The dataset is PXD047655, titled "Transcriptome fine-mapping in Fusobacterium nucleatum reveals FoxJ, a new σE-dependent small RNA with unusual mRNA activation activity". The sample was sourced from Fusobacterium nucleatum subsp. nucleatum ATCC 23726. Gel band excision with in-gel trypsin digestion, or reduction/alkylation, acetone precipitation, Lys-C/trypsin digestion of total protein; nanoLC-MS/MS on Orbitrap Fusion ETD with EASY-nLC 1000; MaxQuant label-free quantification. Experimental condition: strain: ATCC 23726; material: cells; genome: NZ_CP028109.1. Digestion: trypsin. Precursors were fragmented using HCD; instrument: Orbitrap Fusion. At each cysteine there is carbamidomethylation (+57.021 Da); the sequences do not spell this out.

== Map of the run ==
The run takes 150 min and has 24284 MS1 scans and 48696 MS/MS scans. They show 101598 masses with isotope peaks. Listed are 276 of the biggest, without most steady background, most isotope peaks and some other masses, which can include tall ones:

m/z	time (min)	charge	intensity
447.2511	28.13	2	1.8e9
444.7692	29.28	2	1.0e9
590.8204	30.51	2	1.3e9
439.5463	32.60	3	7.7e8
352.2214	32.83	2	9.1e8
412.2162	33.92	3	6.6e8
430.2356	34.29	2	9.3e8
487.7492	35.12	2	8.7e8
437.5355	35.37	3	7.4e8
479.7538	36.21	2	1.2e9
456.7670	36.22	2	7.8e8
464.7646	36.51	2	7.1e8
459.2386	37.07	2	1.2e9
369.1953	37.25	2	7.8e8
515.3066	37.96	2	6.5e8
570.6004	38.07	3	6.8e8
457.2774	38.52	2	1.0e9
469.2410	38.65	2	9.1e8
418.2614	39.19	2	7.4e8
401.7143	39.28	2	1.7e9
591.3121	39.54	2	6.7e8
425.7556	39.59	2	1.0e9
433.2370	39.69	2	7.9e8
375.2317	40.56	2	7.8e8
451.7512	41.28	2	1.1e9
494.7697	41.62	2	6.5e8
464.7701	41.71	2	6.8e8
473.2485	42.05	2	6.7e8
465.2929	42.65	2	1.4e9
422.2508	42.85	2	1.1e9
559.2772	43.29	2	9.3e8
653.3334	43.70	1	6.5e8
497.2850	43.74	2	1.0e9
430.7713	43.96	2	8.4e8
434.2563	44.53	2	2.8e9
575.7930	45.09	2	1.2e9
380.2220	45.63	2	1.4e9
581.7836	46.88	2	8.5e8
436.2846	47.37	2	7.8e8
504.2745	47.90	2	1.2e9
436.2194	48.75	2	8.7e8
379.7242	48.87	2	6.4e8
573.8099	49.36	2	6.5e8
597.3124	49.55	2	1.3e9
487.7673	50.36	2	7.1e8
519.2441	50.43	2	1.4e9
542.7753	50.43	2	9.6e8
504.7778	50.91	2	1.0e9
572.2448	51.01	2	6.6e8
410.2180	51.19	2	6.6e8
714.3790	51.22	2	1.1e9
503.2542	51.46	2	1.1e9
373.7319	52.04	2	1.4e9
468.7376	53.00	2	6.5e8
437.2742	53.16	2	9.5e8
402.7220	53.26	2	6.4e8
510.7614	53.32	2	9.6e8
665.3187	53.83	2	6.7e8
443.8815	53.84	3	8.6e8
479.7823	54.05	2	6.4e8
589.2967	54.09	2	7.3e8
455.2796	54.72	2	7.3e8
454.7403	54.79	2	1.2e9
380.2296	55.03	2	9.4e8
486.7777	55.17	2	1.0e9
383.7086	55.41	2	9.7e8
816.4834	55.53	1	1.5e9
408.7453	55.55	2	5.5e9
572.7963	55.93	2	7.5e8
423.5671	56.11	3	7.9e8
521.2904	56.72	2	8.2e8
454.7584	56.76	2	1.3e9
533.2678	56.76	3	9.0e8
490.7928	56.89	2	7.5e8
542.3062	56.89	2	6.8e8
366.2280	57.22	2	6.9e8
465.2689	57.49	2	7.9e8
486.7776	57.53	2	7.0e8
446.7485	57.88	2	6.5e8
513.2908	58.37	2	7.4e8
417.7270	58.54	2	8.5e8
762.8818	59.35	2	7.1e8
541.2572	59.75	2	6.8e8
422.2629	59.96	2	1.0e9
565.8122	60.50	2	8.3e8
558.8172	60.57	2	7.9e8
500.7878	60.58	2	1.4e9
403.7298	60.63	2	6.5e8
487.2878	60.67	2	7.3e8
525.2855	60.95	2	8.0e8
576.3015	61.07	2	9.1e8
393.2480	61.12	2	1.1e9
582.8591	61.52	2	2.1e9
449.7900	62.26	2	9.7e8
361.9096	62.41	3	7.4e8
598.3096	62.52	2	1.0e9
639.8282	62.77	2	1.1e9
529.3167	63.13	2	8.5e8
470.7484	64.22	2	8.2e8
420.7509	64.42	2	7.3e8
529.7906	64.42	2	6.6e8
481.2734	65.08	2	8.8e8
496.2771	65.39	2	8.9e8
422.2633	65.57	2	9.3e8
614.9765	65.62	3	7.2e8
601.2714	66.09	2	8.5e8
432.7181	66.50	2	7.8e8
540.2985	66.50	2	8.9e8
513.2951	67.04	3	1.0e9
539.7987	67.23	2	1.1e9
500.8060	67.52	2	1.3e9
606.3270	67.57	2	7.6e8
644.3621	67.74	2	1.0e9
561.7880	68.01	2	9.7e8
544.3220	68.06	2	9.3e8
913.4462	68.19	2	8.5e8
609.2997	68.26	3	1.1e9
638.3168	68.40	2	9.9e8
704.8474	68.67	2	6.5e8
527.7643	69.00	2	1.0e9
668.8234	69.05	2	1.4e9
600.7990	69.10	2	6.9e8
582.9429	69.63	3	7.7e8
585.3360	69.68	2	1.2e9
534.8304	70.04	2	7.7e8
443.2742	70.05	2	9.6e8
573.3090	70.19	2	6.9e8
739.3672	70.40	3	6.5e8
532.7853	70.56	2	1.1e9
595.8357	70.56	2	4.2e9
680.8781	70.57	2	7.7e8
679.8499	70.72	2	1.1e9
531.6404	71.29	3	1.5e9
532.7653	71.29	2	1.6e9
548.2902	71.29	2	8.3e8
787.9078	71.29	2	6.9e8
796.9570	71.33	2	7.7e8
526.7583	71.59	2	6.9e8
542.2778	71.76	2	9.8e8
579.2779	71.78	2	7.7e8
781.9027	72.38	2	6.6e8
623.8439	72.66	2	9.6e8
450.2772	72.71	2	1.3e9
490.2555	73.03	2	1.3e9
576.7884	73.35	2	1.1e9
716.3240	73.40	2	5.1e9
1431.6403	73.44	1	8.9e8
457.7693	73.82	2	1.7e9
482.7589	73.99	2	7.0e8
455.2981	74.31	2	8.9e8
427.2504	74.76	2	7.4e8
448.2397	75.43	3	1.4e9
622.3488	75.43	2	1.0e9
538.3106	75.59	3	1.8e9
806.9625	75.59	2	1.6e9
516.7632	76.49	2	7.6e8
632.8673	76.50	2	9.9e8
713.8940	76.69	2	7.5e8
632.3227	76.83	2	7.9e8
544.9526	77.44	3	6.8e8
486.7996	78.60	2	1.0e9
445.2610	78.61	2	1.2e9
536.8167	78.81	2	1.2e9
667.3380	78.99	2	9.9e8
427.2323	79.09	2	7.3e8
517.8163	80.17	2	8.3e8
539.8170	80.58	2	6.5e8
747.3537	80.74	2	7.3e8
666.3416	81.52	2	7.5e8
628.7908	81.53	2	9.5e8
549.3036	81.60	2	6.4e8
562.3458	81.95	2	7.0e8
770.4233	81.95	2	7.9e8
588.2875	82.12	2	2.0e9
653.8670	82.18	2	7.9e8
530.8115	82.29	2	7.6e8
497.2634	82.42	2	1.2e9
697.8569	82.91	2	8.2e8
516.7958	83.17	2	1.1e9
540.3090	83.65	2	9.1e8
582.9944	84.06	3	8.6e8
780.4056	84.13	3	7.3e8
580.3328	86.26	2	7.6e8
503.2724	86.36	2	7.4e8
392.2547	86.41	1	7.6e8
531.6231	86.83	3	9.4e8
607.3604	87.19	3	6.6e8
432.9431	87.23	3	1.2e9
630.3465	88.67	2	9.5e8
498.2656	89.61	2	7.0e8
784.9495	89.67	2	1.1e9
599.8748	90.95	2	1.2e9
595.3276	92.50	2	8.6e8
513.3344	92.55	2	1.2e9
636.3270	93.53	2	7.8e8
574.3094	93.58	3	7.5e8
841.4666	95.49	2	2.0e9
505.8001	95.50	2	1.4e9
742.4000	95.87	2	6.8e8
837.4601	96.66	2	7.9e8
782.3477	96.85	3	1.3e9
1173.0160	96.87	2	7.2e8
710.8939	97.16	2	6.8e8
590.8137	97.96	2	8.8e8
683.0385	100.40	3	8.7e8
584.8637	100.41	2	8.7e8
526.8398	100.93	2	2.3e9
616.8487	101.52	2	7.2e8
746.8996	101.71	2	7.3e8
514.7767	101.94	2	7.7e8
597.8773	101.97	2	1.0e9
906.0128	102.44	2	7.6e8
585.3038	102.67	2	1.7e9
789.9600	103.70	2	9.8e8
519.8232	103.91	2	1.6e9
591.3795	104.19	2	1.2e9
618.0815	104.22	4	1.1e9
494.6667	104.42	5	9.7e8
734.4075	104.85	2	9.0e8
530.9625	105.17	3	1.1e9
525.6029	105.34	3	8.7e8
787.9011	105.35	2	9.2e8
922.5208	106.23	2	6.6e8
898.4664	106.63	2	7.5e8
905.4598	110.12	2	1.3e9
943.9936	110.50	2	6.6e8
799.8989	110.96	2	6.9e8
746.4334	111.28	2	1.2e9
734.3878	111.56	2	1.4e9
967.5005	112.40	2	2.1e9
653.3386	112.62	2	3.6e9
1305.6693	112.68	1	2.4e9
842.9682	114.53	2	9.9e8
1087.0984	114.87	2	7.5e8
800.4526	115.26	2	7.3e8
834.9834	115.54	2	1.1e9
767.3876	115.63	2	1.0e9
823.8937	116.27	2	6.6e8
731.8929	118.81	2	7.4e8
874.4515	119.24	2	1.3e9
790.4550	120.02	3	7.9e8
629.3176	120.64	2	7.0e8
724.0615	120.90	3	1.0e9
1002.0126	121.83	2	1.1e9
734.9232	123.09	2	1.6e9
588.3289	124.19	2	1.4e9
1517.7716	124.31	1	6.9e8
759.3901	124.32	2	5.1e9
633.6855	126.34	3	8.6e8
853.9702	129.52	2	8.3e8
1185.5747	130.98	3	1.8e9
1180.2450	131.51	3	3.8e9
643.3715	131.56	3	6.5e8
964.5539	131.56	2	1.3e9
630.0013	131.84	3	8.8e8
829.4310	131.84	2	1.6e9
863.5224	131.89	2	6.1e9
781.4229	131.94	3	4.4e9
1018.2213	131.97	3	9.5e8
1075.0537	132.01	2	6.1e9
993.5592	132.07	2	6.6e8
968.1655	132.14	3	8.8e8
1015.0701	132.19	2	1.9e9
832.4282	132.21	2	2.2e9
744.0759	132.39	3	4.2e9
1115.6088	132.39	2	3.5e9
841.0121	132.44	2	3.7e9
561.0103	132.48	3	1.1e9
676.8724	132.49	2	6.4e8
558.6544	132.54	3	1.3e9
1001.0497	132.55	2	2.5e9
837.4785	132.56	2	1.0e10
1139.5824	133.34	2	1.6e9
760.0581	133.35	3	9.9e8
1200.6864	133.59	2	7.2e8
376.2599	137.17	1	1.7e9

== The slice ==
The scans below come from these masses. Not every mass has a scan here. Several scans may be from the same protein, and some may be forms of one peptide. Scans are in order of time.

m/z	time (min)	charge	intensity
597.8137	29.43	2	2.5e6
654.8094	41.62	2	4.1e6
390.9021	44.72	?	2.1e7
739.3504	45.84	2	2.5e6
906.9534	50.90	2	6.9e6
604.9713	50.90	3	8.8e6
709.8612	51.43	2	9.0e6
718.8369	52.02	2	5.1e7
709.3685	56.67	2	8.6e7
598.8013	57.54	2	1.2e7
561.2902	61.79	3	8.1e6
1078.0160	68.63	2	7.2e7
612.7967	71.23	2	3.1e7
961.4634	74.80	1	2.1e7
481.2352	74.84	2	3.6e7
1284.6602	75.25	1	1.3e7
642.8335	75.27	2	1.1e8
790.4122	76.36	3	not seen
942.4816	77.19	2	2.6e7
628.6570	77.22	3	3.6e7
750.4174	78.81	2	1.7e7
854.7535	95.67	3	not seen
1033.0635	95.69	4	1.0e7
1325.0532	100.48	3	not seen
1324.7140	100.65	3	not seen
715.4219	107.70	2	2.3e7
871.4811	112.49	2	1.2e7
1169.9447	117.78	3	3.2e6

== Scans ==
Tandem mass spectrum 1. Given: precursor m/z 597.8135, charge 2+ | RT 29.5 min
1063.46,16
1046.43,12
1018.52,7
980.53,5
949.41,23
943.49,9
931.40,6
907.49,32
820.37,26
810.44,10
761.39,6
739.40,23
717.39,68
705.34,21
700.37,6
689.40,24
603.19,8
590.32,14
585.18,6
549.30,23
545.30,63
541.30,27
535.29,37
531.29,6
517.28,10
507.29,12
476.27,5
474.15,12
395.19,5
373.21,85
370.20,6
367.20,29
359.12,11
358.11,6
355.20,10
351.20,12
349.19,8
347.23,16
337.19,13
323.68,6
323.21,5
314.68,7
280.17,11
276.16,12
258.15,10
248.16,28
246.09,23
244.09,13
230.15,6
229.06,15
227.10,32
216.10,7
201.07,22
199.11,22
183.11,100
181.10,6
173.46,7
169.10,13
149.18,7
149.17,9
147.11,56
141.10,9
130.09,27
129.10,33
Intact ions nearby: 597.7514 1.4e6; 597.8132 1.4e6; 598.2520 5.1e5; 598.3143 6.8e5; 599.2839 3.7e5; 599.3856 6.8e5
Peak labels: no assignments
Leading candidate: no confident match

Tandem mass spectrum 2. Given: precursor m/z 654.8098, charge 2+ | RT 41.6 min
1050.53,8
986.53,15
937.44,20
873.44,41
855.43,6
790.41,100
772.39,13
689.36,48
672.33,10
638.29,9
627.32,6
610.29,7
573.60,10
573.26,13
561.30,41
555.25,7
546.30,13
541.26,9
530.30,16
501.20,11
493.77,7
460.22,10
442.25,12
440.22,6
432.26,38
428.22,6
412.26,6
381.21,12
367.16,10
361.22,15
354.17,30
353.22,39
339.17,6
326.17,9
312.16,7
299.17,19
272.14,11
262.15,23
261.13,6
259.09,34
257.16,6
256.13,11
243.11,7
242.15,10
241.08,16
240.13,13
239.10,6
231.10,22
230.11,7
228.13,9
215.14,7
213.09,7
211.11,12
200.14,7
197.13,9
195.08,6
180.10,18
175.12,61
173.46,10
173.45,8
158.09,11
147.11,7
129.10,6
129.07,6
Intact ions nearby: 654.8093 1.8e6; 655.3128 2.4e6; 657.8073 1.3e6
Peak labels: 790.41 (y7) | 175.12 (y1) | 689.36 (y6) | 561.30 (y5) | 873.44 (y8-CH4SO) | 432.26 (y4) | 259.09 (b2) | 354.17 (b3-H2O) | 262.15 (y2) | 231.10 (a2) | 937.44 (y8) | 241.08 (b2-H2O) | 986.53 (y9-CH4SO) | 361.22 (y3) | 772.39 (y7-H2O) | 158.09 (y1-NH3) | 501.20 (b4-H2O) | 460.22 (y8-H2O(2+)) | 672.33 (y6-NH3) | 1050.53 (y9) | 230.11 (internal-TQ) | 261.13 (internal-LM[Oxidation])
Leading candidate: EELM[Oxidation]TQEAVSR
Estimated confidence: 0.99
Protein: Autotransporter beta-domain protein (HMPREF0397_0697, D5RBW2)

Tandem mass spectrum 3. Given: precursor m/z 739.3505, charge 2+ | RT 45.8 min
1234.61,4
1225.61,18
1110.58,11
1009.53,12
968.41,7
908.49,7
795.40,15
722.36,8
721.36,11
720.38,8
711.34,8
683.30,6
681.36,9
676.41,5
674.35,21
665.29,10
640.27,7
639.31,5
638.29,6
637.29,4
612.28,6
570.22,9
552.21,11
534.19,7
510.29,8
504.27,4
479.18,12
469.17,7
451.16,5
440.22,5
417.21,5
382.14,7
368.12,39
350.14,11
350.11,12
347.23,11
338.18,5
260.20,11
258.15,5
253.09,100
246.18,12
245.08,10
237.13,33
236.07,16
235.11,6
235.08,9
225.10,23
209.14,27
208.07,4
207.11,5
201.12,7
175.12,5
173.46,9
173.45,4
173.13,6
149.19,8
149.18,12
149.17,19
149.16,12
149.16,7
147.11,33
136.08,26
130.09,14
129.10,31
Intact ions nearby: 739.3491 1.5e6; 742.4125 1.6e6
Peak labels: 253.09 (b2) | 368.12 (b3) | 147.11 (y1) | 129.10 (y1-H2O) | 136.08 (immonium Y) | 225.10 (a2) | 1225.61 (y11) | 795.40 (y7) | 130.09 (y1-NH3) | 350.11 (b3-H2O) | 1009.53 (y9) | 246.18 (y2) | 1110.58 (y10) | 552.21 (b5-H2O) | 347.23 (y3) | 665.29 (b6-H2O) | 570.22 (b5) | 235.08 (b2-H2O) | 681.36 (y6) | 510.29 (y4) | 469.17 (b4) | 968.41 (b9) | 908.49 (y8) | 201.12 (internal-TV) | 173.13 (internal-TV-CO) | 683.30 (b6) | 451.16 (b4-H2O)
Leading candidate: DHDTTINGNYTVK
Estimated confidence: 0.99
Protein: Autotransporter beta-domain protein (HMPREF0397_0697, D5RBW2)

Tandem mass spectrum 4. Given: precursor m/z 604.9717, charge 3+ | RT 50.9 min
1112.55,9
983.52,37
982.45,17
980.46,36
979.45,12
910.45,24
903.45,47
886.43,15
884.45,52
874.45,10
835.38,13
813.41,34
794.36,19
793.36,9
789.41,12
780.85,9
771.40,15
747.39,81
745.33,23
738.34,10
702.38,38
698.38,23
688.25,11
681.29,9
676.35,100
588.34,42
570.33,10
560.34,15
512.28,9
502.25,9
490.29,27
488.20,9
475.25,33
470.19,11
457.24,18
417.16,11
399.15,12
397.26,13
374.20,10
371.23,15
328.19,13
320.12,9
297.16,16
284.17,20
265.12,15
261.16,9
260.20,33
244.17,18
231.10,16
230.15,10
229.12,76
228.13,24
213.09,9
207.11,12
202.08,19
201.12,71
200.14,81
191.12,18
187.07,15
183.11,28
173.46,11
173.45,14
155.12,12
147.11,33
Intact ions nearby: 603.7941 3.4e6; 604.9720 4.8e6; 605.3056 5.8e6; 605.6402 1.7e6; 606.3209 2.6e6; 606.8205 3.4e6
Peak labels: 676.35 (y6) | 747.39 (y7) | 903.45 (b9) | 260.20 (y2) | 147.11 (y1) | 490.29 (y4) | 910.45 (y8) | 771.40 (b8-H2O) | 371.23 (y3-H2O) | 886.43 (b9-NH3) | 789.41 (b8) | 417.16 (internal-GETE) | 374.20 (internal-KGST)
Leading candidate: SKGSTLNTNYAGETELK
Estimated confidence: 0.90
Protein: a variant or close relative of Autotransporter beta-domain protein (HMPREF0397_0697, D5RBW2)

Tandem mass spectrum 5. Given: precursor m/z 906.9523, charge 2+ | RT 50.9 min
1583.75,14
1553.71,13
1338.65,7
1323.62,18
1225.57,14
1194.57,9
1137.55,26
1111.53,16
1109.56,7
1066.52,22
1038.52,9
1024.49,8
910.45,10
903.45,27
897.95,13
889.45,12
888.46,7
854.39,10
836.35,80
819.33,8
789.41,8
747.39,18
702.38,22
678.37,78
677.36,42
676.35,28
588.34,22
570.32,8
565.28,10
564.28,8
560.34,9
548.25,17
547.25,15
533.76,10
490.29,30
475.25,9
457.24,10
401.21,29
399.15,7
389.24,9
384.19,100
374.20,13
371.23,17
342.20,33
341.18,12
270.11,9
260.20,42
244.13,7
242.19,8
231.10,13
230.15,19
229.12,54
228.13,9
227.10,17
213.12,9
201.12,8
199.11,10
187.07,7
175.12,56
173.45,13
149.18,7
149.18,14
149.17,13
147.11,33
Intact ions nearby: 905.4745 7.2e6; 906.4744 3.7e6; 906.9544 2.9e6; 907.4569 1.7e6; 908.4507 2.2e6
The same neutral mass as scan 4, at another charge and at about the same time. Shared peaks include scan 4's b8, b9, y1, y2, y4, y6, y7 and y8.
Peak labels: 260.20 (y2) | 147.11 (y1) | 490.29 (y4) | 676.35 (y6) | 903.45 (b9) | 1137.55 (b11) | 1066.52 (b10) | 1323.62 (b13) | 747.39 (y7) | 371.23 (y3-H2O) | 897.95 (p-H2O(2+)) | 1553.71 (b15) | 374.20 (internal-KGST) | 199.11 (b2-NH3) | 910.45 (y8) | 533.76 (b10(2+)) | 1038.52 (a10) | 389.24 (y3) | 1194.57 (b12) | 789.41 (b8) | 242.19 (y2-H2O) | 1024.49 (y9) | 1109.56 (a11)
Leading candidate: SKGSTLNTNYAGETELK
Estimated confidence: 0.98
Protein: a variant or close relative of Autotransporter beta-domain protein (HMPREF0397_0697, D5RBW2)

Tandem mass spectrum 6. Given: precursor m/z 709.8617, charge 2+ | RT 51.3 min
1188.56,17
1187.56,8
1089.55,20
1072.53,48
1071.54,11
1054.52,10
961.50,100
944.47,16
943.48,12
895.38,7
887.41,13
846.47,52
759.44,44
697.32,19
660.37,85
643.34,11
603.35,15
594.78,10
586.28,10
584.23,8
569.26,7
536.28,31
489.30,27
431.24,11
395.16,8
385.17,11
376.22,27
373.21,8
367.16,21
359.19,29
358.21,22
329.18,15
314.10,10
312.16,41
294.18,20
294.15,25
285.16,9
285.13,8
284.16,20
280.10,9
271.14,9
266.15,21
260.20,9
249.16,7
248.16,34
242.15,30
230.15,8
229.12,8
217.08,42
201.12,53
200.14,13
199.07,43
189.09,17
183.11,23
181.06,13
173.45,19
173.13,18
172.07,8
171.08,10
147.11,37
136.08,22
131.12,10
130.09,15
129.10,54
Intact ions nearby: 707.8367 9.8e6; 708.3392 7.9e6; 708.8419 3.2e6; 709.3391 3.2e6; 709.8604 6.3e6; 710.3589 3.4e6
Peak labels: 961.50 (y9) | 660.37 (y6) | 129.10 (y1-H2O) | 201.12 (internal-SI) | 846.47 (y8) | 1072.53 (y10-NH3) | 759.44 (y7) | 199.07 (b2-H2O) | 217.08 (b2) | 312.16 (b3-H2O) | 147.11 (y1) | 248.16 (y2) | 536.28 (y10-H2O(2+)) | 242.15 (internal-IQ) | 359.19 (y3-NH3) | 376.22 (y3) | 489.30 (y4) | 183.11 (internal-SI-H2O) | 358.21 (y3-H2O) | 1089.55 (y10) | 173.13 (internal-SI-CO) | 189.09 (a2) | 944.47 (y9-NH3) | 130.09 (y1-NH3) | 603.35 (y5) | 329.18 (internal-SIQ) | 943.48 (y9-H2O) | 643.34 (y6-NH3) | 1071.54 (y10-H2O) | 271.14 (internal-VGN) | 285.16 (internal-GNL) | 230.15 (y2-H2O) | 172.07 (internal-GN)
Leading candidate: ESIQN[Deamidated]SVGNLQTK
Estimated confidence: 0.99
Protein: Autotransporter beta-domain protein (HMPREF0397_0697, D5RBW2)

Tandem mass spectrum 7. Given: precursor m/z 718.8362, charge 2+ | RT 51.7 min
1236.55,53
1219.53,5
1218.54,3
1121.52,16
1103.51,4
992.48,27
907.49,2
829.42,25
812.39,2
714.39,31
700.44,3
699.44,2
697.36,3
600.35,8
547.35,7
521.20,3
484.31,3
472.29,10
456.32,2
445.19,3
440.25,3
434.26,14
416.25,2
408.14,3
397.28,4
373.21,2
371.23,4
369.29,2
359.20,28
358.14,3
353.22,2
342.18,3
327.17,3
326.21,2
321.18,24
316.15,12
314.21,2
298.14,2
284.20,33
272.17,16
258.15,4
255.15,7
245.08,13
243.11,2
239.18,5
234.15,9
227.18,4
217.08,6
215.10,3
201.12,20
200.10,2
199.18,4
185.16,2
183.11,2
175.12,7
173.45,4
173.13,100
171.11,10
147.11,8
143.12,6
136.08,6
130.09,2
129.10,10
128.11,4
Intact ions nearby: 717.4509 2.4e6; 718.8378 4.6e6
Peak labels: 173.13 (a2) | 1236.55 (y10) | 714.39 (y6) | 359.20 (y3) | 992.48 (y8) | 829.42 (y7) | 201.12 (b2) | 1121.52 (y9) | 272.17 (y2) | 245.08 (internal-DE) | 316.15 (b3) | 472.29 (y4) | 600.35 (y5) | 255.15 (y2-NH3) | 175.12 (y1) | 136.08 (immonium Y) | 217.08 (internal-DE-CO) | 1219.53 (y10-NH3) | 1103.51 (y9-H2O) | 342.18 (y3-NH3) | 521.20 (internal-YDNQ) | 358.14 (internal-DNQ) | 697.36 (y6-NH3) | 215.10 (internal-VD) | 445.19 (b4) | 1218.54 (y10-H2O) | 408.14 (internal-DEY) | 243.11 (internal-NQ) | 298.14 (b3-H2O) | 812.39 (y7-NH3) | 183.11 (b2-H2O)
Leading candidate: TVDEYDNQISPR
Estimated confidence: 0.99
Protein: Autotransporter beta-domain protein (HMPREF0397_0697, D5RBW2)

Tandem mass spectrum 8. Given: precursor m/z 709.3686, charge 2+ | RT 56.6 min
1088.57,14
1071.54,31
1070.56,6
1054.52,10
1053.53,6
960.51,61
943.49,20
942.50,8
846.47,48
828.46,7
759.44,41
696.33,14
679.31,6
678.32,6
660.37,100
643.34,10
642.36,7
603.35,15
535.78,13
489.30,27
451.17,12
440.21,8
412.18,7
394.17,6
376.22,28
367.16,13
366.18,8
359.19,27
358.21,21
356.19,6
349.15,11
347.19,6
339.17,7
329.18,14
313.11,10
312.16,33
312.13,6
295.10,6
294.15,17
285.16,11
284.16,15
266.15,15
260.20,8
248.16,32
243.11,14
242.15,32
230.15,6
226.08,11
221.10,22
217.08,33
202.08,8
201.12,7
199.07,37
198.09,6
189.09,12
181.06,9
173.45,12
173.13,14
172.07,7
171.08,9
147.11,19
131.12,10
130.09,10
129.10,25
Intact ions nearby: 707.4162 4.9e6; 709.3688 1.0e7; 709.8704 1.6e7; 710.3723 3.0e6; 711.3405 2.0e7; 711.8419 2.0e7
Compared with scan 6, the neutral mass is about 0.99 Da lighter. Shared peaks include that scan's y1, y2, y3, y4, y5, y6, y7 and y8. Shifted by that mass: that scan's y9 to 960.51, y10 to 1088.57.
Peak labels: 660.37 (y6) | 960.51 (y9) | 846.47 (y8) | 759.44 (y7) | 199.07 (b2-H2O) | 217.08 (b2) | 312.16 (b3-H2O) | 248.16 (y2) | 242.15 (internal-IQ) | 1071.54 (y10-NH3) | 376.22 (y3) | 489.30 (y4) | 359.19 (y3-NH3) | 129.10 (y1-H2O) | 358.21 (y3-H2O) | 943.49 (y9-NH3) | 147.11 (y1) | 603.35 (y5) | 1088.57 (y10) | 329.18 (internal-SIQ) | 243.11 (internal-QN) | 173.13 (internal-SI-CO) | 535.78 (y10-H2O(2+)) | 189.09 (a2) | 285.16 (internal-GNL) | 643.34 (y6-NH3) | 130.09 (y1-NH3) | 202.08 (internal-NS) | 942.50 (y9-H2O) | 440.21 (b4-H2O) | 642.36 (y6-H2O) | 201.12 (internal-SI) | 828.46 (y8-H2O) | 172.07 (internal-GN) | 230.15 (y2-H2O) | 356.19 (internal-IQN) | 1070.56 (y10-H2O)
Leading candidate: ESIQNSVGNLQTK
Estimated confidence: 0.99
Protein: Autotransporter beta-domain protein (HMPREF0397_0697, D5RBW2)

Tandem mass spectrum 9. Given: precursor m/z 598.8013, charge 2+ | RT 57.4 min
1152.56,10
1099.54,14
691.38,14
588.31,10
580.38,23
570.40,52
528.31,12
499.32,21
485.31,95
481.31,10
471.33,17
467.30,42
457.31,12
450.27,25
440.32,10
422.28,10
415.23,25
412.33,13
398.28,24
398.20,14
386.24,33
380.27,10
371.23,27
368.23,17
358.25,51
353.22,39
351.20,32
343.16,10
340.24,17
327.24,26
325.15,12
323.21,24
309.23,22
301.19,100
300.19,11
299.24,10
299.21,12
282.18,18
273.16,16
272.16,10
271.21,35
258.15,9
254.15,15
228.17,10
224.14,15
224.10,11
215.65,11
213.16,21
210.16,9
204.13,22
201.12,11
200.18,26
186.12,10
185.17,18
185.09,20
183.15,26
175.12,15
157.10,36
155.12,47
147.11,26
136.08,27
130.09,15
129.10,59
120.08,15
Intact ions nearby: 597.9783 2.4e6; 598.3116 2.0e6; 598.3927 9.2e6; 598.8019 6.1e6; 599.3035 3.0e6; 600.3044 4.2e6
Peak labels: 301.19 (y3) | 129.10 (y1-H2O) | 157.10 (a2) | 136.08 (immonium Y) | 147.11 (y1) | 415.23 (y4) | 204.13 (y2) | 185.09 (b2) | 130.09 (y1-NH3) | 1099.54 (y10) | 691.38 (y6) | 398.20 (y4-NH3) | 528.31 (y5) | 325.15 (b4-H2O) | 224.10 (b3-H2O) | 343.16 (b4) | 186.12 (y2-H2O)
Leading candidate: PSGTYYLNPGK
Estimated confidence: 0.99
Protein: Autotransporter beta-domain protein (HMPREF0397_0697, D5RBW2)

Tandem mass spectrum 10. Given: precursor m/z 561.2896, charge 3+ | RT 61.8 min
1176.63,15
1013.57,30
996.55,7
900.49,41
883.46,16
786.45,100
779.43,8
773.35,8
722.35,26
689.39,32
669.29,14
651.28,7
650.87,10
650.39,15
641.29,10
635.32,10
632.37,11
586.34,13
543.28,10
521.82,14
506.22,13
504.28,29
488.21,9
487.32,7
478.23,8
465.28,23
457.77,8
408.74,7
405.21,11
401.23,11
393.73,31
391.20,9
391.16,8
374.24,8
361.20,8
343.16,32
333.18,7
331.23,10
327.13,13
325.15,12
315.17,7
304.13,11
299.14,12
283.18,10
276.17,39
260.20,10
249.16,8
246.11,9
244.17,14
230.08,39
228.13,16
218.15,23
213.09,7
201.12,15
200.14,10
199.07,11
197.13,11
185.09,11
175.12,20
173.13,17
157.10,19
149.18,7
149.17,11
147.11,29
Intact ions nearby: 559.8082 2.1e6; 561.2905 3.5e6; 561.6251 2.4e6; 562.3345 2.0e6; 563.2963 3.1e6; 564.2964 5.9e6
Relative to scan 9, this peptide measures about 485.26 Da heavier. Recurring here: scan 9's b2 and b4. Moved by the same mass: scan 9's y1 to 632.37 (y5 here), y2 to 689.39 (y6 here), y3 to 786.45 (y7 here), y4 to 900.49 (y8 here), y5 to 1013.57 (y9 here).
Peak labels: 786.45 (y7) | 900.49 (y8) | 276.17 (y2) | 343.16 (b4) | 689.39 (y6) | 393.73 (y7(2+)) | 1013.57 (y9) | 504.28 (y4) | 175.12 (y1) | 157.10 (a2) | 228.13 (internal-LN) | 883.46 (y8-NH3) | 1176.63 (y10) | 669.29 (b6) | 327.13 (internal-YY) | 506.22 (b5) | 325.15 (b4-H2O) | 299.14 (internal-YY-CO) | 405.21 (y3) | 632.37 (y5) | 185.09 (b2) | 641.29 (a6) | 200.14 (internal-LN-CO) | 283.18 (internal-PGK) | 246.11 (internal-SGT) | 391.20 (internal-YLN) | 488.21 (b5-H2O) | 478.23 (a5) | 315.17 (a4) | 996.55 (y9-NH3) | 651.28 (b6-H2O)
Leading candidate: PSGTYYLNPGKVETR
Estimated confidence: 0.99
Protein: Autotransporter beta-domain protein (HMPREF0397_0697, D5RBW2)

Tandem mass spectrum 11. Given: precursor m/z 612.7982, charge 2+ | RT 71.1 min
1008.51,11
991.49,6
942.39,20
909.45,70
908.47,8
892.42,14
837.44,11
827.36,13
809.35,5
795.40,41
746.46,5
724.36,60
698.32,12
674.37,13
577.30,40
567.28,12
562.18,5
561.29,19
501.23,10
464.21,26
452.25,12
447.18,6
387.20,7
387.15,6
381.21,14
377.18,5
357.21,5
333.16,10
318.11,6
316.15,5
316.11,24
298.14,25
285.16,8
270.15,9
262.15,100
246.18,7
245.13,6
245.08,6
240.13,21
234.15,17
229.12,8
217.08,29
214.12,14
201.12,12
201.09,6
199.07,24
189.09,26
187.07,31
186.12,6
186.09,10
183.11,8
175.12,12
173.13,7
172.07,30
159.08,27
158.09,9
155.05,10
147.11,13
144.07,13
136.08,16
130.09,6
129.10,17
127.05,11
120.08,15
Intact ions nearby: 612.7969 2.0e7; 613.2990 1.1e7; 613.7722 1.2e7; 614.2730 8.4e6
Peak labels: 262.15 (y2) | 909.45 (y8) | 724.36 (y6) | 795.40 (y7) | 577.30 (y5) | 217.08 (b2) | 464.21 (y4) | 189.09 (a2) | 298.14 (b3-H2O) | 199.07 (b2-H2O) | 120.08 (immonium F) | 214.12 (internal-VN) | 892.42 (y8-NH3) | 201.12 (internal-TV) | 175.12 (y1) | 1008.51 (y9) | 333.16 (internal-NAF) | 186.09 (internal-NA) | 501.23 (b5) | 158.09 (y1-NH3) | 183.11 (internal-TV-H2O) | 173.13 (internal-TV-CO) | 447.18 (y4-NH3) | 245.13 (y2-NH3) | 186.12 (internal-VN-CO) | 991.49 (y9-NH3) | 377.18 (y3) | 316.15 (b3)
Leading candidate: DTVNAFISDSR
Estimated confidence: 0.99
Protein: Autotransporter beta-domain protein (HMPREF0397_0697, D5RBW2)
Likely co-fragmented peptide: GNLDEMDAFSK [z=2] - 147.11 (y1) | 172.07 (b2) | 234.15 (y2) | 285.16 (b3) | 381.21 (y3) | 452.25 (y4) | 567.28 (y5) | 698.32 (y6) | 827.36 (y7) | 942.39 (y8)

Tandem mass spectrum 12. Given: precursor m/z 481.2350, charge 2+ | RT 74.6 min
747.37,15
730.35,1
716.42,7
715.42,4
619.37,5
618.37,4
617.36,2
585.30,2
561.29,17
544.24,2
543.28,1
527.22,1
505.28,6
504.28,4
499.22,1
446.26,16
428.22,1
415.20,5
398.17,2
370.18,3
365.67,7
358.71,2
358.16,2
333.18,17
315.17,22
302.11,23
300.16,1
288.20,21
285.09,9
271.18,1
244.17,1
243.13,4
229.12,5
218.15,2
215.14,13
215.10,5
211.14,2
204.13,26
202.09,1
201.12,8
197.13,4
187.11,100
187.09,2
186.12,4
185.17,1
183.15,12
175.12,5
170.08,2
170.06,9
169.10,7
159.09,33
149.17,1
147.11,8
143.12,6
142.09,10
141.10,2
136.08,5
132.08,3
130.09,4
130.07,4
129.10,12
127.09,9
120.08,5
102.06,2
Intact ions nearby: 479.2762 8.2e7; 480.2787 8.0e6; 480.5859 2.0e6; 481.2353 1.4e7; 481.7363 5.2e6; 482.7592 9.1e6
Peak labels: 187.11 (a2) | 159.09 (immonium W) | 204.13 (y2) | 302.11 (internal-WD) | 315.17 (y3-H2O) | 561.29 (y5) | 333.18 (y3) | 446.26 (y4) | 747.37 (y6) | 215.14 (internal-IE-CO) | 129.10 (y1-H2O) | 147.11 (y1) | 201.12 (internal-DI-CO) | 365.67 (y6-NH3(2+)) | 215.10 (b2) | 229.12 (internal-DI) | 415.20 (internal-WDI) | 130.09 (y1-NH3) | 186.12 (y2-H2O) | 243.13 (internal-IE) | 358.16 (internal-DIE) | 102.06 (immonium E) | 544.24 (internal-WDIE) | 300.16 (internal-IEG) | 730.35 (y6-NH3) | 543.28 (y5-H2O)
Leading candidate: DVWDIEGK
Estimated confidence: 0.99
Protein: Autotransporter beta-domain protein (HMPREF0397_0697, D5RBW2)

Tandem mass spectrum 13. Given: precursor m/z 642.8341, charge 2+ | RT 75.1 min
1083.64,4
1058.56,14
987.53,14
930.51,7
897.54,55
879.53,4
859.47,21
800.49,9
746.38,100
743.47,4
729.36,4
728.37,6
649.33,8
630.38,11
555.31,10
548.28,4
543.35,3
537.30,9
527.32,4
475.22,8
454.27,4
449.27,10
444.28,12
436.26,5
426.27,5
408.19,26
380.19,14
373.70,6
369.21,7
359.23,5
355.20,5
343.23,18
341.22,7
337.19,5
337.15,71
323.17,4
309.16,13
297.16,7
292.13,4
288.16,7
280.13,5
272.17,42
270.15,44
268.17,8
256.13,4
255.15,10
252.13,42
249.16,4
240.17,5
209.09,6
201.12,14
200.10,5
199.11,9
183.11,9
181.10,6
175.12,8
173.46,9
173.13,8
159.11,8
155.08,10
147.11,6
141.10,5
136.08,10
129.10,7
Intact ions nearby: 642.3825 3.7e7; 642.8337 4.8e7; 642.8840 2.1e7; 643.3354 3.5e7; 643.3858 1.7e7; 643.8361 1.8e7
Peak labels: 746.38 (y6) | 337.15 (b4-H2O) | 270.15 (a3) | 272.17 (y2) | 408.19 (b5-H2O) | 859.47 (y7) | 987.53 (y9) | 1058.56 (y10) | 255.15 (y2-NH3) | 199.11 (a2) | 649.33 (y5) | 475.22 (internal-PTFE) | 175.12 (y1) | 297.16 (internal-PAGA) | 930.51 (y8) | 373.70 (y6(2+)) | 728.37 (y6-H2O) | 209.09 (b2-H2O) | 200.10 (internal-AGA) | 280.13 (b3-H2O) | 729.36 (y6-NH3) | 548.28 (y4)
Leading candidate: EPAGALPTFEPR
Estimated confidence: 0.99
Protein: Autotransporter beta-domain protein (HMPREF0397_0697, D5RBW2)
Likely co-fragmented peptide: ISSVPGISVTPVK [z=2] - 147.11 (y1) | 201.12 (b2) | 288.16 (b3) | 343.23 (y3) | 444.28 (y4) | 543.35 (y5) | 630.38 (y6) | 743.47 (y7) | 800.49 (y8) | 897.54 (y9) | 1083.64 (y11)

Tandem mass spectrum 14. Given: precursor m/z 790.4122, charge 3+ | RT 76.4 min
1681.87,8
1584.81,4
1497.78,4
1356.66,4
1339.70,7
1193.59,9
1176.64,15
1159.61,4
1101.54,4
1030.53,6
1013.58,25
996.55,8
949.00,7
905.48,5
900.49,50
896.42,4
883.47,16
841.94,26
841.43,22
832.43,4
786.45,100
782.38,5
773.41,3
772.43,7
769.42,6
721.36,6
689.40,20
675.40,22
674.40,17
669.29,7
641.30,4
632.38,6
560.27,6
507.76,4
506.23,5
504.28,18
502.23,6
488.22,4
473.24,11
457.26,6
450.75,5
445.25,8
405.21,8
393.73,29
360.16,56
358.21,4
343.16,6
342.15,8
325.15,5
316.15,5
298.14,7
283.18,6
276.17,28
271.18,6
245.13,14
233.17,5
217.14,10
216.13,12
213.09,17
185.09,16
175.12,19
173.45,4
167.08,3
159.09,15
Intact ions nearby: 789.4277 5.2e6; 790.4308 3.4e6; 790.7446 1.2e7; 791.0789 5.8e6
Relative to scan 10, the neutral mass is about 687.37 Da heavier. The peaks in common include scan 10's y4, y5, y6, y7, y7(2+), y8, y9 and y10. Shifted by that mass: scan 10's b4 to 1030.53 (b10 here), b5 to 1193.59 (b11 here), b6 to 1356.66 (b12 here).
Peak labels: 786.45 (y7) | 360.16 (b3) | 900.49 (y8) | 393.73 (y7(2+)) | 276.17 (y2) | 841.94 (y15(2+) iso1) | 1013.58 (y9) | 841.43 (y15(2+)) | 689.40 (y6) | 175.12 (y1) | 504.28 (y4) | 213.09 (b2) | 185.09 (a2) | 883.47 (y8-NH3) | 1176.64 (y10) | 245.13 (internal-PF) | 216.13 (internal-SK) | 473.24 (b4) | 217.14 (internal-PF-CO) | 1193.59 (b11) | 1681.87 (y15) | 996.55 (y9-NH3) | 405.21 (y3) | 342.15 (b3-H2O) | 445.25 (a4) | 1339.70 (y11) | 949.00 (y17(2+)) | 669.29 (internal-PSGTYY) | 632.38 (y5) | 1030.53 (b10) | 769.42 (y7-NH3) | 283.18 (internal-PGK) | 343.16 (internal-PSGT) | 560.27 (b5) | 905.48 (y16(2+)) | 506.23 (internal-PSGTY) | 450.75 (y8(2+)) | 1584.81 (y14) | 358.21 (internal-PFI) | 832.43 (y15-H2O(2+)) | 1356.66 (b12) | 1497.78 (y13) | 1159.61 (y10-NH3)
Leading candidate: DPFISKPSGTYYLNPGKVETR
Estimated confidence: 0.99
Protein: Autotransporter beta-domain protein (HMPREF0397_0697, D5RBW2)

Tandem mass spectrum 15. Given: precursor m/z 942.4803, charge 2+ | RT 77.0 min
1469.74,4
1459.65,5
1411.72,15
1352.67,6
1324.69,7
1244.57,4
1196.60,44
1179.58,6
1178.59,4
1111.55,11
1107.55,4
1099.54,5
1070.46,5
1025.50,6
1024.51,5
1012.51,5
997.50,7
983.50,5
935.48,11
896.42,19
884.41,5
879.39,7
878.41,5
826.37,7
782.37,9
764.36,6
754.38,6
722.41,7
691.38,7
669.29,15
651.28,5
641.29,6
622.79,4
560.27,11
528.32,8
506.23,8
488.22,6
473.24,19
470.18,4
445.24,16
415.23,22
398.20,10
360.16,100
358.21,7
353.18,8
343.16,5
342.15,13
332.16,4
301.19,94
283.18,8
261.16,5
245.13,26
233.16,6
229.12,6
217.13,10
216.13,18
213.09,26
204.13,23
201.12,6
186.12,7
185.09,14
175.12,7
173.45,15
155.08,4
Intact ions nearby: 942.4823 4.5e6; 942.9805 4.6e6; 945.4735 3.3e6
Against scan 14, the neutral mass is about 485.27 Da lighter. Recurring here: scan 14's b2, b3, b4 and b5. Shifted by that mass: scan 14's y6 to 204.13 (y2 here), y7 to 301.19 (y3 here), y8 to 415.23 (y4 here), y9 to 528.32 (y5 here), y10 to 691.38 (y6 here).
Peak labels: 360.16 (b3) | 301.19 (y3) | 1196.60 (y11) | 213.09 (b2) | 245.13 (internal-PF) | 204.13 (y2) | 415.23 (y4) | 473.24 (b4) | 216.13 (internal-SK) | 445.24 (a4) | 669.29 (internal-PSGTYY) | 1411.72 (y13) | 185.09 (a2) | 342.15 (b3-H2O) | 560.27 (b5) | 217.13 (internal-PF-CO) | 398.20 (y4-NH3) | 528.32 (y5) | 283.18 (y3-H2O) | 506.23 (internal-PSGTY) | 186.12 (y2-H2O) | 691.38 (y6) | 358.21 (internal-PFI) | 1324.69 (y12) | 1179.58 (y11-NH3) | 201.12 (internal-IS) | 233.16 (internal-FI-CO) | 261.16 (internal-FI) | 1099.54 (y10) | 1012.51 (y9) | 343.16 (internal-PSGT) | 1178.59 (y11-H2O) | 155.08 (internal-PG) | 1469.74 (b13) | 332.16 (a3)
Leading candidate: DPFISKPSGTYYLNPGK
Estimated confidence: 0.99
Protein: Autotransporter beta-domain protein (HMPREF0397_0697, D5RBW2)

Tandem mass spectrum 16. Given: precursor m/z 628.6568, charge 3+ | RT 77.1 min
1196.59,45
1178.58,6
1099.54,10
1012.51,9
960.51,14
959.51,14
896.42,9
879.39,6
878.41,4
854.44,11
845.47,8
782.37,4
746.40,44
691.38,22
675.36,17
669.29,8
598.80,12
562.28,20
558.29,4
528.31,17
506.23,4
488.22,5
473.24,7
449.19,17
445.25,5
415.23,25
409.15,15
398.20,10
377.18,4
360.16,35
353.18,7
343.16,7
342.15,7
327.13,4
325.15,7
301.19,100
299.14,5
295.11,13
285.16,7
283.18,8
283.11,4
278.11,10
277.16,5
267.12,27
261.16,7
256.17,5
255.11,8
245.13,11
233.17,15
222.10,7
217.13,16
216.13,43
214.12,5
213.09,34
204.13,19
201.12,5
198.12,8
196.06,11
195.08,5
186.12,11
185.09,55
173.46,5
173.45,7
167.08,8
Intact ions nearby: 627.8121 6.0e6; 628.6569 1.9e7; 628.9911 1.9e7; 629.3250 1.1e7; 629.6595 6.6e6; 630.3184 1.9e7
Same neutral mass as scan 15, at another charge and at about the same time. The peaks in common include that scan's y2, y3, y4, y5, y6, y9, y10 and y11.
Peak labels: 301.19 (y3) | 185.09 (a2) | 1196.59 (y11) | 216.13 (internal-SK) | 360.16 (b3) | 213.09 (b2) | 415.23 (y4) | 691.38 (y6) | 204.13 (y2) | 528.31 (y5) | 217.13 (internal-PF-CO) | 233.17 (internal-FI-CO) | 598.80 (y11(2+)) | 186.12 (y2-H2O) | 245.13 (internal-PF) | 854.44 (y7) | 1099.54 (y10) | 398.20 (y4-NH3) | 1012.51 (y9) | 283.18 (y3-H2O) | 198.12 (internal-SK-H2O) | 669.29 (internal-PSGTYY) | 343.16 (internal-PSGT) | 473.24 (b4) | 261.16 (internal-FI) | 342.15 (b3-H2O) | 1178.58 (y11-H2O) | 299.14 (internal-YY-CO) | 445.25 (a4) | 277.16 (internal-YL) | 201.12 (internal-IS) | 195.08 (b2-H2O) | 327.13 (internal-YY) | 506.23 (internal-PSGTY)
Leading candidate: DPFISKPSGTYYLNPGK
Estimated confidence: 0.99
Protein: Autotransporter beta-domain protein (HMPREF0397_0697, D5RBW2)
Likely co-fragmented peptide: MYNVAIIGCGR [z=2] - 295.11 (b2) | 409.15 (b3) | 449.19 (y4) | 562.28 (y5) | 675.36 (y6) | 746.40 (y7) | 845.47 (y8) | 959.51 (y9)

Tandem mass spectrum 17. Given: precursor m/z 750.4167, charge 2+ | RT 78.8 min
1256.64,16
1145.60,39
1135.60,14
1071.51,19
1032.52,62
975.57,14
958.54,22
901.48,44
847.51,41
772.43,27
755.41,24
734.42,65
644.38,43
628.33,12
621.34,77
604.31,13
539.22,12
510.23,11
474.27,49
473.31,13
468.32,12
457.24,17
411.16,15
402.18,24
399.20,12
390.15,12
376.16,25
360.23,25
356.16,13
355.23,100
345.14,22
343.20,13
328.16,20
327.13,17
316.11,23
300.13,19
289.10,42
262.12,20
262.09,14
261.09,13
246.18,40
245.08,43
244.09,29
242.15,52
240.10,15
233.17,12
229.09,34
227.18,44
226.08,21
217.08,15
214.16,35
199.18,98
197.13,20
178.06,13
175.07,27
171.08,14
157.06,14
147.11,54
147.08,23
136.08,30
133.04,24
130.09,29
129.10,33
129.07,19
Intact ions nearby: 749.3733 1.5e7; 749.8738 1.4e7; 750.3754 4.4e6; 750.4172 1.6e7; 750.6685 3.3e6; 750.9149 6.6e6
Peak labels: 355.23 (b3) | 199.18 (a2) | 1032.52 (y9) | 147.11 (y1) | 227.18 (b2) | 901.48 (y8) | 644.38 (y6) | 246.18 (y2) | 1145.60 (y10) | 129.10 (y1-H2O) | 130.09 (y1-NH3) | 772.43 (y7) | 755.41 (y7-NH3) | 300.13 (internal-QGN) | 1256.64 (y11-NH3) | 473.31 (y4) | 628.33 (y11-H2O(2+)) | 399.20 (internal-GNQV) | 468.32 (b4)
Leading candidate: LIQLMEQGNQVVK
Estimated confidence: 0.99
Protein: Autotransporter beta-domain protein (HMPREF0397_0697, D5RBW2)

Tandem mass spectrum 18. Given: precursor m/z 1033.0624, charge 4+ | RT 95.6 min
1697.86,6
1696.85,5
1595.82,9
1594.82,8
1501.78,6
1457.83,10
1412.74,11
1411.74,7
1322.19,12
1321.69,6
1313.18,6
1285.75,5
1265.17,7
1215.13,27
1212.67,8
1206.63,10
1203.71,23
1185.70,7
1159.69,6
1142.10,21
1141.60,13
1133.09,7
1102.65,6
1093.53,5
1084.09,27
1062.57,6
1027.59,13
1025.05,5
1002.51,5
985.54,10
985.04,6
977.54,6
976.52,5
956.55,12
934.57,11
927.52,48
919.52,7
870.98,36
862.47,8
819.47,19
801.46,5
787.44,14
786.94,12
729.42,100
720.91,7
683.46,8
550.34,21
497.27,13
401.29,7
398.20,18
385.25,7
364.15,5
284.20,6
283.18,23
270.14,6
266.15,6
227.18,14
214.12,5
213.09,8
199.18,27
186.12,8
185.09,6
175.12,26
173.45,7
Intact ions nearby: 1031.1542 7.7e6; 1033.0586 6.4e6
Peak labels: 729.42 (y13(2+)) | 927.52 (y17(2+)) | 870.98 (y16(2+)) | 199.18 (a2) | 1084.09 (y20(2+)) | 1215.13 (y22(2+)) | 175.12 (y1) | 283.18 (internal-PGK) | 1203.71 (b13) | 1142.10 (y21(2+) iso1) | 550.34 (internal-PGKPVA) | 398.20 (internal-PSVN) | 227.18 (b2) | 787.44 (y14(2+) iso1) | 1141.60 (y21(2+)) | 497.27 (internal-PSVNV) | 786.94 (y14(2+)) | 1322.19 (y24(2+) iso1) | 934.57 (b10) | 1457.83 (y13) | 985.54 (y18(2+) iso1) | 1206.63 (y22-NH3(2+)) | 213.09 (internal-PD) | 186.12 (internal-GK) | 862.47 (y16-NH3(2+)) | 683.46 (y6) | 385.25 (b4) | 1133.09 (y21-NH3(2+)) | 720.91 (y13-NH3(2+)) | 284.20 (b3) | 1102.65 (b12) | 1321.69 (y24(2+)) | 1313.18 (y24-NH3(2+)) | 185.09 (internal-PS) | 270.14 (internal-PAT) | 985.04 (y18(2+)) | 364.15 (internal-FDT) | 976.52 (y18-NH3(2+)) | 1025.05 (y19-NH3(2+)) | 214.12 (internal-VN)
Leading candidate: LIGTPGKPVAPATPSVNVFDTPDIPAN[Deamidated]GQSFAQRPIIGKR at M+1
Estimated confidence: 0.90
Protein: Autotransporter beta-domain protein (HMPREF0397_0697, D5RBW2)

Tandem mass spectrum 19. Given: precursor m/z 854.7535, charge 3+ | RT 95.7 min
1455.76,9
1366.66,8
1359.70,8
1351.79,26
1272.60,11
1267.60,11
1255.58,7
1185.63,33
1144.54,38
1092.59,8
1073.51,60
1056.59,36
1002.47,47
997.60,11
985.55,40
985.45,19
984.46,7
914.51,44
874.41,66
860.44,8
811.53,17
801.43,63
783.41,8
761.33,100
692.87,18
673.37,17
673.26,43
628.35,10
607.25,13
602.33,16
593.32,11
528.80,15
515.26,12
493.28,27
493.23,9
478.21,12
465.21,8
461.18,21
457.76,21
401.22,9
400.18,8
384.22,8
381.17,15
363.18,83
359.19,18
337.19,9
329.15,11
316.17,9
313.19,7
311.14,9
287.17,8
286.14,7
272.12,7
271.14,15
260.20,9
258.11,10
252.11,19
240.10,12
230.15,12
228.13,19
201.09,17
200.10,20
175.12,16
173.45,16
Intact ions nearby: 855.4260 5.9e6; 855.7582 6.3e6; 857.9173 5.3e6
Peak labels: no assignments
Leading candidate: no peptide assigned

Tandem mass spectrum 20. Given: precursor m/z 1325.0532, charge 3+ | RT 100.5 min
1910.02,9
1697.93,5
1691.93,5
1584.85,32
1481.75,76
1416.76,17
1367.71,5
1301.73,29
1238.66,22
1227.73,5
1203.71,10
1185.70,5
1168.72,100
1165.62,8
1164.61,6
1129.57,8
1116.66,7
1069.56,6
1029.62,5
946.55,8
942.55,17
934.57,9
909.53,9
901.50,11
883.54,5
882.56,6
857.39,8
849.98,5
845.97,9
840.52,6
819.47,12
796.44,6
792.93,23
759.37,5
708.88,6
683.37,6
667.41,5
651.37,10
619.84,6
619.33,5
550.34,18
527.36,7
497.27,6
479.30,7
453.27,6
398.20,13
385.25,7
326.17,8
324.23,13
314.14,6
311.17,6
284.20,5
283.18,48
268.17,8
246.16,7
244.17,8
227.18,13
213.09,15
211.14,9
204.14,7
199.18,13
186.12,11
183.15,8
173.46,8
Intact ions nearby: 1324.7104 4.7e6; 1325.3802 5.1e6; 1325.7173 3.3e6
Peak labels: 283.18 (internal-PGK) | 1584.85 (y15) | 1301.73 (y12) | 792.93 (y15(2+)) | 550.34 (internal-PGKPVA) | 1416.76 (y13) | 324.23 (internal-PII) | 398.20 (internal-PSVN) | 227.18 (b2) | 199.18 (a2) | 186.12 (y2-H2O) | 651.37 (y12(2+)) | 1203.71 (b13) | 934.57 (b10) | 1910.02 (y18) | 326.17 (internal-PDI) | 268.17 (internal-PVA) | 527.36 (y5) | 1116.66 (y10) | 385.25 (b4) | 479.30 (internal-PGKPV) | 204.14 (y2) | 708.88 (y13(2+)) | 497.27 (internal-PSVNV) | 882.56 (y8) | 314.14 (internal-DTP) | 667.41 (b7) | 284.20 (b3) | 1697.93 (y16) | 1029.62 (y9) | 1185.70 (b13-H2O)
Leading candidate: LIGTPGKPVAPATPSVNVFDTPDIPAN[Deamidated]GQSFAQRPIIGK at M+1
Estimated confidence: 0.90
Protein: Autotransporter beta-domain protein (HMPREF0397_0697, D5RBW2)

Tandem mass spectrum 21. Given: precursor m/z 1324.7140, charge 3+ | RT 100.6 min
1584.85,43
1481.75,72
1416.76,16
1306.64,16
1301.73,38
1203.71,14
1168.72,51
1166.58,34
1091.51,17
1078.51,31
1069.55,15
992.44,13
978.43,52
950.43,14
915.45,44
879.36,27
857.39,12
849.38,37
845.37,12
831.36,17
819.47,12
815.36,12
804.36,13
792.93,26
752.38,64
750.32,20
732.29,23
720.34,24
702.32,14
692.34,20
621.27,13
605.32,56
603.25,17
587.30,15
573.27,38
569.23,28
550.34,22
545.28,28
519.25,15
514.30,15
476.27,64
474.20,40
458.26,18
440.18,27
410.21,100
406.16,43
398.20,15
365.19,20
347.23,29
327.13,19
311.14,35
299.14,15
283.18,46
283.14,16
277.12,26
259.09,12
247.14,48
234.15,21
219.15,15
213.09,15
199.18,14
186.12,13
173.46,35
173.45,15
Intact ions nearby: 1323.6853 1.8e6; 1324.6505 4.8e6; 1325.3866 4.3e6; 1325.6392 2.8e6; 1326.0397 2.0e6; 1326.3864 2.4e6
Peak labels: 1584.85 (y15) | 1301.73 (y12) | 792.93 (y15(2+)) | 1416.76 (y13) | 199.18 (a2) | 1203.71 (b13) | 186.12 (y2-H2O)
Leading candidate: LIGTPGKPVAPATPSVNVFDTPDIPAN[Deamidated]GQSFAQRPIIGK
Estimated confidence: 0.60
Protein: Autotransporter beta-domain protein (HMPREF0397_0697, D5RBW2), if the peptide is right

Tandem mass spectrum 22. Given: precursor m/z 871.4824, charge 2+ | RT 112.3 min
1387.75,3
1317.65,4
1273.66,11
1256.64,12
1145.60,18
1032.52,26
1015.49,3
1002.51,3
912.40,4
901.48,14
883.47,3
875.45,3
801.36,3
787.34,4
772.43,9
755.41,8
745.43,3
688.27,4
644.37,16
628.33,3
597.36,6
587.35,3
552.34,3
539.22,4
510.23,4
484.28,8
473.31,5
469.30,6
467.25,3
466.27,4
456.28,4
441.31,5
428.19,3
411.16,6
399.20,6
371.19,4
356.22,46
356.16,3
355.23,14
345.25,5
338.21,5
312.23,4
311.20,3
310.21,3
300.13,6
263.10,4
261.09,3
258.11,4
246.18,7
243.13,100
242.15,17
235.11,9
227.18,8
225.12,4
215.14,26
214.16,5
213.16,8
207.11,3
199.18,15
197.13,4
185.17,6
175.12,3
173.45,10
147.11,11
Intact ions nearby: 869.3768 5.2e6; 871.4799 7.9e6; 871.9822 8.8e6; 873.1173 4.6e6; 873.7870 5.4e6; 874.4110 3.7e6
Compared with scan 17, this peptide measures about 242.13 Da heavier. Recurring here: scan 17's y1, y2, y4, y6, y7, y8, y9 and y10. Moved by the same mass: that scan's b2 to 469.30 (b4 here), b3 to 597.36 (b5 here).
Peak labels: 243.13 (b2) | 356.22 (b3) | 1032.52 (y9) | 215.14 (a2) | 1145.60 (y10) | 242.15 (internal-IQ) | 644.37 (y6) | 199.18 (internal-LI-CO) | 901.48 (y8) | 355.23 (internal-LIQ) | 1256.64 (y11-NH3) | 1273.66 (y11) | 147.11 (y1) | 772.43 (y7) | 755.41 (y7-NH3) | 227.18 (internal-LI) | 484.28 (internal-ELIQ) | 246.18 (y2) | 469.30 (b4) | 597.36 (b5) | 399.20 (internal-GNQV) | 300.13 (internal-QGN) | 338.21 (b3-H2O) | 473.31 (y4) | 214.16 (internal-IQ-CO) | 441.31 (a4) | 345.25 (y3) | 225.12 (b2-H2O) | 456.28 (y4-NH3) | 258.11 (internal-EQ) | 587.35 (y5) | 261.09 (internal-ME) | 428.19 (internal-QGNQ) | 1015.49 (y9-NH3) | 628.33 (y11-H2O(2+)) | 883.47 (y8-H2O)
Leading candidate: LELIQLMEQGNQVVK
Estimated confidence: 0.99
Protein: Autotransporter beta-domain protein (HMPREF0397_0697, D5RBW2)

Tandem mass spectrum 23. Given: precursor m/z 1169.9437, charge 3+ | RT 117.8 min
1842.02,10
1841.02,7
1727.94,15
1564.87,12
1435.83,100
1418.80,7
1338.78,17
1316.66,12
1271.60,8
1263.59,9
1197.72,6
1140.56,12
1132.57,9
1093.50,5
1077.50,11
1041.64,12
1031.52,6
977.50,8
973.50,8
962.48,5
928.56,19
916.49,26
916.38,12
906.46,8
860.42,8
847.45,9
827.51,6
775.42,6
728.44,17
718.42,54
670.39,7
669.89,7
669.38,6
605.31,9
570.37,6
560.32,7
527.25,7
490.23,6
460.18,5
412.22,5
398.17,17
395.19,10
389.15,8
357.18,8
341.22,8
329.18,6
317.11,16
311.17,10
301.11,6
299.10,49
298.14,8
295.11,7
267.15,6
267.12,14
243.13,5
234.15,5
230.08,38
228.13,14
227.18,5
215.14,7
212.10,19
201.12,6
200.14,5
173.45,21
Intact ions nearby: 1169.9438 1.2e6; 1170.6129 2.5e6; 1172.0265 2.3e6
Peak labels: 1435.83 (y14) | 718.42 (y14(2+)) | 299.10 (b3-H2O) | 230.08 (b2) | 928.56 (y9) | 398.17 (b4-H2O) | 728.44 (y7) | 1338.78 (y13) | 317.11 (b3) | 1727.94 (y16) | 228.13 (internal-LN) | 1564.87 (y15) | 1041.64 (y10) | 311.17 (internal-TLN-H2O) | 1842.02 (y17 iso1) | 395.19 (internal-EPPA) | 341.22 (internal-LNI) | 298.14 (internal-PAE) | 1841.02 (y17) | 215.14 (internal-LT) | 670.39 (y13(2+) iso1) | 1418.80 (y14-NH3) | 669.89 (y13(2+)) | 201.12 (internal-VT) | 827.51 (y8) | 570.37 (y5) | 329.18 (internal-TLN) | 227.18 (internal-IL) | 243.13 (internal-EI) | 200.14 (internal-LN-CO)
Leading candidate: NDSVTSSTYGLTTLNILYEPPAEITVSAGIRPK
Estimated confidence: 0.90
Protein: Autotransporter beta-domain protein (HMPREF0397_0697, D5RBW2)

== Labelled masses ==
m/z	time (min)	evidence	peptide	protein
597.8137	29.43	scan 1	unknown	-
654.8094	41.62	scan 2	EELM[Oxidation]TQEAVSR	Autotransporter beta-domain protein (D5RBW2)
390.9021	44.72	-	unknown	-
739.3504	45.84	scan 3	DHDTTINGNYTVK	Autotransporter beta-domain protein (D5RBW2)
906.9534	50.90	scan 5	SKGSTLNTNYAGETELK	a variant or close relative of Autotransporter beta-domain protein (D5RBW2)
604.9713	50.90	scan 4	SKGSTLNTNYAGETELK	a variant or close relative of Autotransporter beta-domain protein (D5RBW2)
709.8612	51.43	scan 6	ESIQN[Deamidated]SVGNLQTK	Autotransporter beta-domain protein (D5RBW2)
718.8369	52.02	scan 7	TVDEYDNQISPR	Autotransporter beta-domain protein (D5RBW2)
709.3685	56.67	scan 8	ESIQNSVGNLQTK	Autotransporter beta-domain protein (D5RBW2)
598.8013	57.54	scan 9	PSGTYYLNPGK	Autotransporter beta-domain protein (D5RBW2)
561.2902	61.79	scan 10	PSGTYYLNPGKVETR	Autotransporter beta-domain protein (D5RBW2)
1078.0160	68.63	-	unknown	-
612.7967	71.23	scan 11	DTVNAFISDSR	Autotransporter beta-domain protein (D5RBW2)
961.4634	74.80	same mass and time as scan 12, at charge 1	DVWDIEGK	Autotransporter beta-domain protein (D5RBW2)
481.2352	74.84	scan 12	DVWDIEGK	Autotransporter beta-domain protein (D5RBW2)
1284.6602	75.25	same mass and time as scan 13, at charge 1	EPAGALPTFEPR	Autotransporter beta-domain protein (D5RBW2)
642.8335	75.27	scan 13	EPAGALPTFEPR	Autotransporter beta-domain protein (D5RBW2)
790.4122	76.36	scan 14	DPFISKPSGTYYLNPGKVETR	Autotransporter beta-domain protein (D5RBW2)
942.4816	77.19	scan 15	DPFISKPSGTYYLNPGK	Autotransporter beta-domain protein (D5RBW2)
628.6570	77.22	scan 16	DPFISKPSGTYYLNPGK	Autotransporter beta-domain protein (D5RBW2)
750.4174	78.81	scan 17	LIQLMEQGNQVVK	Autotransporter beta-domain protein (D5RBW2)
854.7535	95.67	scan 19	unknown	-
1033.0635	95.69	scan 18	LIGTPGKPVAPATPSVNVFDTPDIPAN[Deamidated]GQSFAQRPIIGKR at M+1	Autotransporter beta-domain protein (D5RBW2)
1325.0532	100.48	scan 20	LIGTPGKPVAPATPSVNVFDTPDIPAN[Deamidated]GQSFAQRPIIGK at M+1	Autotransporter beta-domain protein (D5RBW2)
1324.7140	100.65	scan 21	LIGTPGKPVAPATPSVNVFDTPDIPAN[Deamidated]GQSFAQRPIIGK (uncertain)	Autotransporter beta-domain protein (D5RBW2), if the peptide is right
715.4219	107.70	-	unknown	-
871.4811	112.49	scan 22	LELIQLMEQGNQVVK	Autotransporter beta-domain protein (D5RBW2)
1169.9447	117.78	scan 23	NDSVTSSTYGLTTLNILYEPPAEITVSAGIRPK	Autotransporter beta-domain protein (D5RBW2)

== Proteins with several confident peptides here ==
- Scans 2, 3, 4, 5, 6, 7, 8, 9, 10, 11, 12, 13, 14, 15, 16, 17, 18, 20, 22 and 23: 17 peptides of Autotransporter beta-domain protein (HMPREF0397_0697, D5RBW2) or of its close relatives. Scan 21 may belong here too.